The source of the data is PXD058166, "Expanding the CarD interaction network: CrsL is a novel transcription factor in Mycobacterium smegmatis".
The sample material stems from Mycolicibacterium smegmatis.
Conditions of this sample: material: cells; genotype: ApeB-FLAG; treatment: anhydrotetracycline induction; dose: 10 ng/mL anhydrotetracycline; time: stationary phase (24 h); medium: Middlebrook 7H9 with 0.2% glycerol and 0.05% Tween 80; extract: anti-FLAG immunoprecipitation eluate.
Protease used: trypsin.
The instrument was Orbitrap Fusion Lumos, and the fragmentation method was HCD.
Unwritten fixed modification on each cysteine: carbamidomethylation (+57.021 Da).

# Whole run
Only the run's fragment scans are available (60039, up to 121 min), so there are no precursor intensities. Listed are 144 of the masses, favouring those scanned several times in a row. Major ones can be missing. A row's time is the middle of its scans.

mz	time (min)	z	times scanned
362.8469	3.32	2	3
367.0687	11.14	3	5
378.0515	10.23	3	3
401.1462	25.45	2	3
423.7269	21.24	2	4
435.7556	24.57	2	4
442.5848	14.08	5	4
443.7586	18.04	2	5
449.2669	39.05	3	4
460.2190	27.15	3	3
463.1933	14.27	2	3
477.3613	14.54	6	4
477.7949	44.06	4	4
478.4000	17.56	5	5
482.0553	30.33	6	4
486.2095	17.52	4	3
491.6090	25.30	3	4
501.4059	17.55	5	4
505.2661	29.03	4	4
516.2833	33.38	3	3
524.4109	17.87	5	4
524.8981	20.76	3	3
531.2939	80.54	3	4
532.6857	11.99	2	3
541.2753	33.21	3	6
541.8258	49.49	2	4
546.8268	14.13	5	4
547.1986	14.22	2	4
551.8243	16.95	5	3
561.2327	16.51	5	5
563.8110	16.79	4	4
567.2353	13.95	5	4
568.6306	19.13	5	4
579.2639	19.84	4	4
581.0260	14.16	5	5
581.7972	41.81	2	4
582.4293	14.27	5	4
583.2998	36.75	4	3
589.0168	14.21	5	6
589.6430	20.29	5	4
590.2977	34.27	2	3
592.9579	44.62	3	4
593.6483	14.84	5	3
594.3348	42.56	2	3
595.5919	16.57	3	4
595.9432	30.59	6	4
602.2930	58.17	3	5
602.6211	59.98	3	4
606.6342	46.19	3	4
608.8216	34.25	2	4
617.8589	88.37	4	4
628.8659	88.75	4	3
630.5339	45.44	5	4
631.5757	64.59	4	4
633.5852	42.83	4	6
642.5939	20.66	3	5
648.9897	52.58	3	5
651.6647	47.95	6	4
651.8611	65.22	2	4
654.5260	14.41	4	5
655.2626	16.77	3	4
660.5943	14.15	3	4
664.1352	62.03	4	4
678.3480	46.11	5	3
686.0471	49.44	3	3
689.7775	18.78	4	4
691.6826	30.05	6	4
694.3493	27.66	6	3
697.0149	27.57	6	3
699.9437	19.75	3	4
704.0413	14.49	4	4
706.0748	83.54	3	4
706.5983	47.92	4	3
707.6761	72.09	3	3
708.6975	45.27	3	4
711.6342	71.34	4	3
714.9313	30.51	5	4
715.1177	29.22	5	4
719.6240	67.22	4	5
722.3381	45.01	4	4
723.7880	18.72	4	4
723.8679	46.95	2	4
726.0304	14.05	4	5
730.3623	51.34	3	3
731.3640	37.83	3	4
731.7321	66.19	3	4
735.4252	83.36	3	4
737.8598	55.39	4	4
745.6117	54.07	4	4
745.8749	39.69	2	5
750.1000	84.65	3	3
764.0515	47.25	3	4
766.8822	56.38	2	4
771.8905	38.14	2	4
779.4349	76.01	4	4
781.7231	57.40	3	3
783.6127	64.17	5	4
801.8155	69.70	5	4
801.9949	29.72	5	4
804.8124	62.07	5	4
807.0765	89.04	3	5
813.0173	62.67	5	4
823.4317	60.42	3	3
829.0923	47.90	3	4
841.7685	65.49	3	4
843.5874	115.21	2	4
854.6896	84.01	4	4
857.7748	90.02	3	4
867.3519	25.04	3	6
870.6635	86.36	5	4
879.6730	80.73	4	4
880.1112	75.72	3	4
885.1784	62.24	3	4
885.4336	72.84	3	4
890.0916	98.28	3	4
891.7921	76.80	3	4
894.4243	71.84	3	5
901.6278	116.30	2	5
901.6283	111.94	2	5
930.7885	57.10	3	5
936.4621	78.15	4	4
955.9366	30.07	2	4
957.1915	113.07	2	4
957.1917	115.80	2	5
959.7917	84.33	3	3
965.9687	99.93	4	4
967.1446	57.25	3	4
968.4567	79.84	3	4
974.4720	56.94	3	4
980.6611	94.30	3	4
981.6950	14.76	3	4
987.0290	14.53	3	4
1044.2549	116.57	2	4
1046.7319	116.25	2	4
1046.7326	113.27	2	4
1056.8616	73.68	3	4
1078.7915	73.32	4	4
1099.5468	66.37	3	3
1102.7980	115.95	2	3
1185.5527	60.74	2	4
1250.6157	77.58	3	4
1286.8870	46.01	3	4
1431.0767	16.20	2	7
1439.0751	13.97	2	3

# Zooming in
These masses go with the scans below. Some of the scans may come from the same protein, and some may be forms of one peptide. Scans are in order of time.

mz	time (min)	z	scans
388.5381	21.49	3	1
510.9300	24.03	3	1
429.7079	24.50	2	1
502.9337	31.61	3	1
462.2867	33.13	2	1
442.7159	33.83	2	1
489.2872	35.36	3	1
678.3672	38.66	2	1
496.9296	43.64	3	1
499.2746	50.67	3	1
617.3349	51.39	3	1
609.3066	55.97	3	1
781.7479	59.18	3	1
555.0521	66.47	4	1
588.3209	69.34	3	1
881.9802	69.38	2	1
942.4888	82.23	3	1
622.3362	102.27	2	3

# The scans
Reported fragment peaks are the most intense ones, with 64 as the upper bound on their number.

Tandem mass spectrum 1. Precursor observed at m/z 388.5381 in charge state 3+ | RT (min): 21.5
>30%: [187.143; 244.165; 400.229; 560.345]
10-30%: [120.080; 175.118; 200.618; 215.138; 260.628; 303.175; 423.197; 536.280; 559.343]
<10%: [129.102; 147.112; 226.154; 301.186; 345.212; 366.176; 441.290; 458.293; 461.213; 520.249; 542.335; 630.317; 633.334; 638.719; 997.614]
Interpreted peaks: y1 +R = 175.118; y3 +AG = 303.175; y4 +P = 400.229; y4^2+ = 200.618; b4 = 423.197; b5 +L = 536.280; b6 +P = 633.334; int HDL = 366.176
Leading candidate: AVHDLPMPAGR
Confidence in the match: 99%
Source protein: O-methyltransferase Omt (omt, I7GBD4)

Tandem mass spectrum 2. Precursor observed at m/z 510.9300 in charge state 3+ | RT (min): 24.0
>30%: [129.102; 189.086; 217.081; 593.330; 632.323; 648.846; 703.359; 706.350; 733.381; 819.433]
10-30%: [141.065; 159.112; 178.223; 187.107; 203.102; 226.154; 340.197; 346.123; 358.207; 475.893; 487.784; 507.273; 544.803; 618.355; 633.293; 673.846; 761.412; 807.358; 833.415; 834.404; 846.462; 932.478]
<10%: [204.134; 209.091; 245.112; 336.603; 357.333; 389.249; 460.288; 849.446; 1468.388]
Interpreted peaks: y3 +LTR = 389.249; y4 +A = 460.288; y6 +AS = 618.355; y7 +D = 733.381; y8 +I = 846.462; y9^2+ +K = 487.784; y11^2+ +GG = 544.803; y12^2+ +P = 593.330; b2 +SE = 217.081; b3 +E = 346.123; y13-H2O^2+ = 648.846; a2 = 189.086; int PGGK = 340.197
Leading candidate: SEEPGGKIDASALTR
Confidence in the match: 99%
Source protein: O-methyltransferase Omt (omt, I7GBD4)

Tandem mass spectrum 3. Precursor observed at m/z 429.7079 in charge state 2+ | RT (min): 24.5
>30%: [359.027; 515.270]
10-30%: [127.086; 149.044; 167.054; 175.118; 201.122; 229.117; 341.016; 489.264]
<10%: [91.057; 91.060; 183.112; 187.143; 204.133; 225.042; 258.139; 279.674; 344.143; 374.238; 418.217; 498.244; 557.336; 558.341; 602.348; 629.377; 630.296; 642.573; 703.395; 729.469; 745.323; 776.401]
Interpreted peaks: y1 +R = 175.118; y3 +GW = 418.217; y4 +P = 515.270; y4^2+ = 258.139; y5 +D = 630.296; y6 +D = 745.323; b2 +ID = 229.117; b3 +D = 344.143; y4-NH3 = 498.244; a2 = 201.122
Leading candidate: IDDPGWR
Confidence in the match: 99%
Source protein: Cytochrome D ubiquinol oxidase, subunit II (cydB, A0QXA7)

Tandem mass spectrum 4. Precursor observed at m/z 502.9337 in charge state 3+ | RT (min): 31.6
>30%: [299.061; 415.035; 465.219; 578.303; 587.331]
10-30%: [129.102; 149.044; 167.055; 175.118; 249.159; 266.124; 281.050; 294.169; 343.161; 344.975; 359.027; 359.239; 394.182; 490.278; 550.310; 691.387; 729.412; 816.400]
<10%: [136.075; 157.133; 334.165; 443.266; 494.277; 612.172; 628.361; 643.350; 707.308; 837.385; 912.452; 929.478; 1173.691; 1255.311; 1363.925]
Interpreted peaks: y1 +R = 175.118; y3 +AI = 359.239; y4 +M = 490.278; y5 +P = 587.331; y5^2+ = 294.169; y7 +ND = 816.400; y8 +L = 929.478; b2 +HQ = 266.124; b3 +Q = 394.182; b4 +A = 465.219; b5 +I = 578.303; b6 +L = 691.387; y8-NH3 = 912.452; a5 = 550.310; int LND = 343.161
Leading candidate: HQQAILNDPMAIR
Confidence in the match: 99%
Source protein: O-methyltransferase Omt (omt, I7GBD4)

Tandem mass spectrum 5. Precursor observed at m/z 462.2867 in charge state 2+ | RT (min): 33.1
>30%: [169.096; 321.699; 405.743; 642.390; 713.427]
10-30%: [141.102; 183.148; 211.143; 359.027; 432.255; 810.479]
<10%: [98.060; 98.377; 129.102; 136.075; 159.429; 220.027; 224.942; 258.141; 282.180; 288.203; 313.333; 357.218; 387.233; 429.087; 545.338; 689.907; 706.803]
Interpreted peaks: y4 = 432.255; y5 +I = 545.338; y6 +P = 642.390; y6^2+ = 321.699; y7 +A = 713.427; y7^2+ = 357.218; y8 +P = 810.479; y8^2+ = 405.743; b2 +IP = 211.143; b3 +A = 282.180; a2 = 183.148; int PA-CO = 141.102; int PA = 169.096; int GLS = 258.141
Leading candidate: IPAPIGLSR
Confidence in the match: 99%
Source protein: Cytochrome D ubiquinol oxidase, subunit II (cydB, A0QXA7)

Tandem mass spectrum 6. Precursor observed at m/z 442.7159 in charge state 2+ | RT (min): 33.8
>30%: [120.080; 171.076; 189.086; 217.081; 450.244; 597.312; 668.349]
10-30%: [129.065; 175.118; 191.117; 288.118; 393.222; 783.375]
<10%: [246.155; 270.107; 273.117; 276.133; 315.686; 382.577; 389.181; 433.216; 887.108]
Interpreted peaks: y1 +R = 175.118; y2 +A = 246.155; y3 +F = 393.222; y4 +G = 450.244; y5 +F = 597.312; y6 +A = 668.349; y7 +D = 783.375; b2 +TD = 217.081; b3 +A = 288.118; y4-NH3 = 433.216; b3-H2O = 270.107; a2 = 189.086; int AFG = 276.133; F immonium = 120.080
Leading candidate: TDAFGFAR
Confidence in the match: 99%
Source protein: Cytochrome D ubiquinol oxidase, subunit II (cydB, A0QXA7)

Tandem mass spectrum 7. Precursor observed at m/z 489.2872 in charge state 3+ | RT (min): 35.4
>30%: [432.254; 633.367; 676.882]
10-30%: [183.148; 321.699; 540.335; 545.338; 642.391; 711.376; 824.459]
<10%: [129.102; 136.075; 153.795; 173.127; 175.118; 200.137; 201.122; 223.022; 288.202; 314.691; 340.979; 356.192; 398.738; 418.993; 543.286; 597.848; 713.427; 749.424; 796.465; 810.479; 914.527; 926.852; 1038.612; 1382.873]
Against scan 5, this peptide measures about 542.28 Da heavier. The peaks in common include scan 5's y4, y5, y6, y6^2+, y7 and y8. Shifted by that mass, divided by the ion's charge: scan 5's b3 to 824.459 (b8 here), y8^2+ to 676.882 (y13^2+ here).
Interpreted peaks: y1 +R = 175.118; y4 +GLS = 432.254; y5 +I = 545.338; y6 +P = 642.391; y6^2+ = 321.699; y7 +A = 713.427; y8 +P = 810.479; y10^2+ +RI = 540.335; y11^2+ +D = 597.848; y12^2+ +A = 633.367; y13^2+ +S = 676.882; b2 +IS = 201.122; b5 +ADR = 543.286; b8 +IPA = 824.459; a2 = 173.127; a8 = 796.465
Leading candidate: ISADRIPAPIGLSR
Confidence in the match: 99%
Source protein: Cytochrome D ubiquinol oxidase, subunit II (cydB, A0QXA7)

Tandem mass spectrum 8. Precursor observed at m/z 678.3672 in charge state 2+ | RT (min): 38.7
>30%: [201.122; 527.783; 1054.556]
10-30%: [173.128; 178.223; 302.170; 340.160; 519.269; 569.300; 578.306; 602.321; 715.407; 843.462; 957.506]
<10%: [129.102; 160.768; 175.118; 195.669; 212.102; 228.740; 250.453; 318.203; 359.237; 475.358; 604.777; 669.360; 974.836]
Interpreted peaks: y1 +R = 175.118; y3 +LA = 359.237; y5 +QD = 602.321; y6 +L = 715.407; y7 +Q = 843.462; y8 +N = 957.506; y9 +P = 1054.556; y9^2+ = 527.783; y10^2+ +T = 578.306; b2 +SL = 201.122; b3 +T = 302.170; y9-NH3^2+ = 519.269; y10-H2O^2+ = 569.300; a2 = 173.128; p-H2O^2+ = 669.360; int PN = 212.102; int PNQ = 340.160
Leading candidate: SLTPNQLQDLAR
Confidence in the match: 99%
Source protein: O-methyltransferase Omt (omt, I7GBD4)

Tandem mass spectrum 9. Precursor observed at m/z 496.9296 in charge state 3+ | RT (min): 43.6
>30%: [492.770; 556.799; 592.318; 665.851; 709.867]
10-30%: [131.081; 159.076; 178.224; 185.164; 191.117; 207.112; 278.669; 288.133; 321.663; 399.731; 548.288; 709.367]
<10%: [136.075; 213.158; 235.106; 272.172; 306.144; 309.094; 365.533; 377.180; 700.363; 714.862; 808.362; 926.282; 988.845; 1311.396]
Interpreted peaks: y2 +PR = 272.172; y5^2+ +GAR = 278.669; y7^2+ +IE = 399.731; y8^2+ +W = 492.770; y9^2+ +Q = 556.799; y10^2+ +A = 592.318; y11^2+ +F = 665.851; y12^2+ +S = 709.367; b2 +AS = 159.076; b3 +F = 306.144; b4 +A = 377.180; y9-NH3^2+ = 548.288; y12-H2O^2+ = 700.363; b3-H2O = 288.133; a2 = 131.081; int SF-CO = 207.112; int SF = 235.106; y12^2+ M+1 = 709.867
Leading candidate: ASFAQWIEGARPR
Confidence in the match: 99%
Source protein: 1,4-dihydroxy-2-naphthoate octaprenyltransferase (menA, A0QR52)

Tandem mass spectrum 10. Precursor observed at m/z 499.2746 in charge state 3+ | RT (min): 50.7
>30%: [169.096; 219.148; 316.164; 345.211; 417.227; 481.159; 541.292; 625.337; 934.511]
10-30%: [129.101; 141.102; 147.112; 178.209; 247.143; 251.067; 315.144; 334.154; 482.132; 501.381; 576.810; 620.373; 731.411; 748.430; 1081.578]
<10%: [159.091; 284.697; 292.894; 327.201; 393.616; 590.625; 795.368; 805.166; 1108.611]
Interpreted peaks: y1 +K = 147.112; y3 +PT = 345.211; y5 +FK = 620.373; y6 +Q = 748.430; y7 +W = 934.511; y8 +F = 1081.578; y8^2+ = 541.292; y9^2+ +A = 576.810; y10^2+ +P = 625.337; y10^3+ = 417.227; b2 +VF = 247.143; y1-H2O = 129.101; y3-H2O = 327.201; y6-NH3 = 731.411; a2 = 219.148; int PA-CO = 141.102; int PA = 169.096; int WQ = 315.144; int FPA = 316.164; int FW = 334.154; W immonium = 159.091
Leading candidate: VFPAFWQFKPTK
Confidence in the match: 99%
Source protein: O-methyltransferase Omt (omt, I7GBD4)

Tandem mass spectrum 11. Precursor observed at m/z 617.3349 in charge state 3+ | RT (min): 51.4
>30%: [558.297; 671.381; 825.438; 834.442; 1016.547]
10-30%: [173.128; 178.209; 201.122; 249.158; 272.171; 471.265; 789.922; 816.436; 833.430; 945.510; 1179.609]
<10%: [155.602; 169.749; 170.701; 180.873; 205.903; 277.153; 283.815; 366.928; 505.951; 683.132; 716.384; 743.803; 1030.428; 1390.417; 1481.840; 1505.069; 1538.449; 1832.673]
Interpreted peaks: y2 +PR = 272.171; y4 +AQ = 471.265; y5 +S = 558.297; y6 +L = 671.381; y7 +Y = 834.442; y13^2+ = 716.384; y15^2+ +AF = 825.438; b2 +SL = 201.122; b9 = 945.510; b10 +A = 1016.547; b11 +Y = 1179.609; y7-H2O = 816.436; a2 = 173.128; int YL-CO = 249.158; int YL = 277.153
Leading candidate: SLAFDRAALAYLSAQPR
Confidence in the match: 99%
Source protein: O-methyltransferase Omt (omt, I7GBD4)

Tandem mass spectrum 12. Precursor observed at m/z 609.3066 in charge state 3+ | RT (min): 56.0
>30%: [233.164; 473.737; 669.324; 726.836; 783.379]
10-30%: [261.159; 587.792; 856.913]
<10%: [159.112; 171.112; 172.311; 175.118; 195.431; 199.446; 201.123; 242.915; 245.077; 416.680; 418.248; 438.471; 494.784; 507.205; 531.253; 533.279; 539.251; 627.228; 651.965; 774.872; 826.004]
Interpreted peaks: y1 +R = 175.118; y3 +SR = 418.248; y4 +D = 533.279; y8^2+ = 473.737; y9^2+ +D = 531.253; y10^2+ +L = 587.792; y11^2+ +Y = 669.324; y12^2+ +D = 726.836; y13^2+ +L = 783.379; y14^2+ +F = 856.913; b2 +LF = 261.159; y13-NH3^2+ = 774.872; a2 = 233.164; int DYLD = 507.205; int FLDY = 539.251
Leading candidate: LFLDYLDGQLDDSRR
Confidence in the match: 99%
Source protein: Uncharacterized protein (MSMEI_0711, I7G292)

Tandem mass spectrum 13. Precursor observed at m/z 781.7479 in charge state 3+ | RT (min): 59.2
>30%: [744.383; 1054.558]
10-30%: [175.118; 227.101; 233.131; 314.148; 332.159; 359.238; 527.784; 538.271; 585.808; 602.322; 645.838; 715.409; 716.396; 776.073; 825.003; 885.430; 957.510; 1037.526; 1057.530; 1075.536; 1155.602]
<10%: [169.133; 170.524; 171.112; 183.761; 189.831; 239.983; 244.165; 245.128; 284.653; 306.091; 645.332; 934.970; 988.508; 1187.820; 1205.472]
Compared with scan 8, this peptide measures about 987.50 Da heavier. Recurring here: that scan's y1, y3, y5, y6, y8, y9 and y9^2+.
Interpreted peaks: y1 +R = 175.118; y3 +LA = 359.238; y5 +QD = 602.322; y6 +L = 715.409; y8 +NQ = 957.510; y9 +P = 1054.558; y9^2+ = 527.784; y10 +T = 1155.602; b6 = 744.383; b8 +PF = 988.508; b9 +S = 1075.536; b9^2+ = 538.271; b11^2+ +LT = 645.332; y9-NH3 = 1037.526; b9-H2O = 1057.530; b10-H2O^2+ = 585.808; p-NH3^3+ = 776.073; int PF = 245.128; int PFS-H2O = 314.148; int PFS = 332.159; b11^2+ M+1 = 645.838
Leading candidate: YRVPPMPFSLTPNQLQDLAR
Confidence in the match: 99%
Source protein: O-methyltransferase Omt (omt, I7GBD4)

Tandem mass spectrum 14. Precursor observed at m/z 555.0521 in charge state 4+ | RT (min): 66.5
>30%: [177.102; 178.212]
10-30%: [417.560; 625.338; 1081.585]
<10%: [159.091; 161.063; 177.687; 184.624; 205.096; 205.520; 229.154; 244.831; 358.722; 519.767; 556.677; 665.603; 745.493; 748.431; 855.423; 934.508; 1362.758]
Relative to scan 10, this peptide measures about 721.38 Da heavier. The peaks in common include that scan's y6, y7, y8 and y10^2+.
Interpreted peaks: y6 = 748.431; y7 +W = 934.508; y8 +F = 1081.585; y10^2+ +PA = 625.338; b2 +GF = 205.096; a2 = 177.102; W immonium = 159.091
Leading candidate: GFLFEKVFPAFWQFKPTK
Confidence in the match: 90%
Source protein: O-methyltransferase Omt (omt, I7GBD4)

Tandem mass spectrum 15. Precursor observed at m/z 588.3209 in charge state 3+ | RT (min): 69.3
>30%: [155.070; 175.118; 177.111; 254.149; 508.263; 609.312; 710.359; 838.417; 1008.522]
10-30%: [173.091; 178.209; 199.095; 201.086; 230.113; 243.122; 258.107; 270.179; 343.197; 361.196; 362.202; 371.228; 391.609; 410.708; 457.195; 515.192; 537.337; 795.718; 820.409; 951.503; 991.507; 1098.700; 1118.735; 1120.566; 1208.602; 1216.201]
Interpreted peaks: y1 +R = 175.118; y2 +W = 361.196; y3 +F = 508.263; y4 +T = 609.312; y5 +T = 710.359; y6 +Q = 838.417; y7 +L = 951.503; y8 +G = 1008.522; y10 +AE = 1208.602; b2 +AT = 173.091; b4 +VV = 371.228; y6-H2O = 820.409; y6-H2O^2+ = 410.708; b3-H2O = 254.149; b6-H2O = 537.337; int AE = 201.086; int QT = 230.113; int AEG = 258.107; int VVA = 270.179; int LQT = 343.197
Leading candidate: ATVVALAEGLQTTFWR
Confidence in the match: 99%
Source protein: O-methyltransferase Omt (omt, I7GBD4)

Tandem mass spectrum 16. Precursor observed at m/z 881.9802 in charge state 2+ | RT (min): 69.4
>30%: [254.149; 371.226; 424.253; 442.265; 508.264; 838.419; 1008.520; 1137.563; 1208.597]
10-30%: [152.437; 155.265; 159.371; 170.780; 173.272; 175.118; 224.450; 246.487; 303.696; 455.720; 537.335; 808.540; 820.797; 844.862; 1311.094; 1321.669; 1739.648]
The same neutral mass as scan 15, in a different charge state and at about the same time. The peaks in common include scan 15's b4, y1, y3, y6, y8 and y10.
Interpreted peaks: y1 +R = 175.118; y3 +FW = 508.264; y6 +QTT = 838.419; y8 +GL = 1008.520; y9 +E = 1137.563; y10 +A = 1208.597; b4 = 371.226; b5 +A = 442.265; b3-H2O = 254.149; b5-H2O = 424.253; b6-H2O = 537.335
Leading candidate: ATVVALAEGLQTTFWR
Confidence in the match: 99%
Source protein: O-methyltransferase Omt (omt, I7GBD4)

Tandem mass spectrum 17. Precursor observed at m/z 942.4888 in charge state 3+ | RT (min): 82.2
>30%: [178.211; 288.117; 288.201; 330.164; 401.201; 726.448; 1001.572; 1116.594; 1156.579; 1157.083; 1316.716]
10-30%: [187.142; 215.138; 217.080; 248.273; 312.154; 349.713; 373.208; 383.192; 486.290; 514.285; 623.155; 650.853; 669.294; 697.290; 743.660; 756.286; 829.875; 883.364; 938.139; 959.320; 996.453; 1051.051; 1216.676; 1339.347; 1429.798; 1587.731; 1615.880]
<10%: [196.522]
Interpreted peaks: y2 +LR = 288.201; y6 = 726.448; y8 +FQ = 1001.572; y9 +D = 1116.594; y11 +TV = 1316.716; y12 +L = 1429.798; y13 +W = 1615.880; y19^2+ = 1156.579; b2 +LT = 215.138; b3 +D = 330.164; b4 +A = 401.201; b5 +L = 514.285; b3-H2O = 312.154; b4-H2O = 383.192; a2 = 187.142; a4 = 373.208; a5 = 486.290; int TD = 217.080; int TDA = 288.117; int PDAEFH = 697.290; y19^2+ M+1 = 1157.083
Leading candidate: LTDALPDAEFHWLTVDFQPIIDLR
Confidence in the match: 90%
Source protein: O-methyltransferase Omt (omt, I7GBD4)

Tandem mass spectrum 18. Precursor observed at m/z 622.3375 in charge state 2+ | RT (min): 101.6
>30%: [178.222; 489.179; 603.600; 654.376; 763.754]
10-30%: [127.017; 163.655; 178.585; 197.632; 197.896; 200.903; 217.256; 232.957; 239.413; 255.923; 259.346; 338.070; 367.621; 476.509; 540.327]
Interpreted peaks: none
Leading candidate: unassigned

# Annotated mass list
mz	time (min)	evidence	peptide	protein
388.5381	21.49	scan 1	AVHDLPMPAGR	omt
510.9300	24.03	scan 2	SEEPGGKIDASALTR	omt
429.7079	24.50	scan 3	IDDPGWR	cydB
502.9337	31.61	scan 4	HQQAILNDPMAIR	omt
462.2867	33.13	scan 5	IPAPIGLSR	cydB
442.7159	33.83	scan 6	TDAFGFAR	cydB
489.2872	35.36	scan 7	ISADRIPAPIGLSR	cydB
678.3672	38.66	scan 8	SLTPNQLQDLAR	omt
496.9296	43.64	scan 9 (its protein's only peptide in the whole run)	ASFAQWIEGARPR	menA (rests on one peptide)
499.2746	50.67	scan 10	VFPAFWQFKPTK	omt
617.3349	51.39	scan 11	SLAFDRAALAYLSAQPR	omt
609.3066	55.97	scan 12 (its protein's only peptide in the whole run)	LFLDYLDGQLDDSRR	Uncharacterized protein (I7G292) (rests on one peptide)
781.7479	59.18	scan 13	YRVPPMPFSLTPNQLQDLAR	omt
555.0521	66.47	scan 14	GFLFEKVFPAFWQFKPTK	omt
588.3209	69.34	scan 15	ATVVALAEGLQTTFWR	omt
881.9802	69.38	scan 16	ATVVALAEGLQTTFWR	omt
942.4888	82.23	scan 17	LTDALPDAEFHWLTVDFQPIIDLR	omt
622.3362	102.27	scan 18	unknown	-

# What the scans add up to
- Scans 1, 2, 4, 8, 10, 11, 13, 14, 15, 16 and 17: 10 peptides of O-methyltransferase Omt (omt, I7GBD4). These scans cover residues 4-18, 36-48, 71-127, 214-233 and 240-268 of its 280 residues.
- Scans 3, 5, 6 and 7: 4 peptides of Cytochrome D ubiquinol oxidase, subunit II (cydB, A0QXA7). These scans cover residues 114-120, 199-206 and 334-347 of its 350 residues.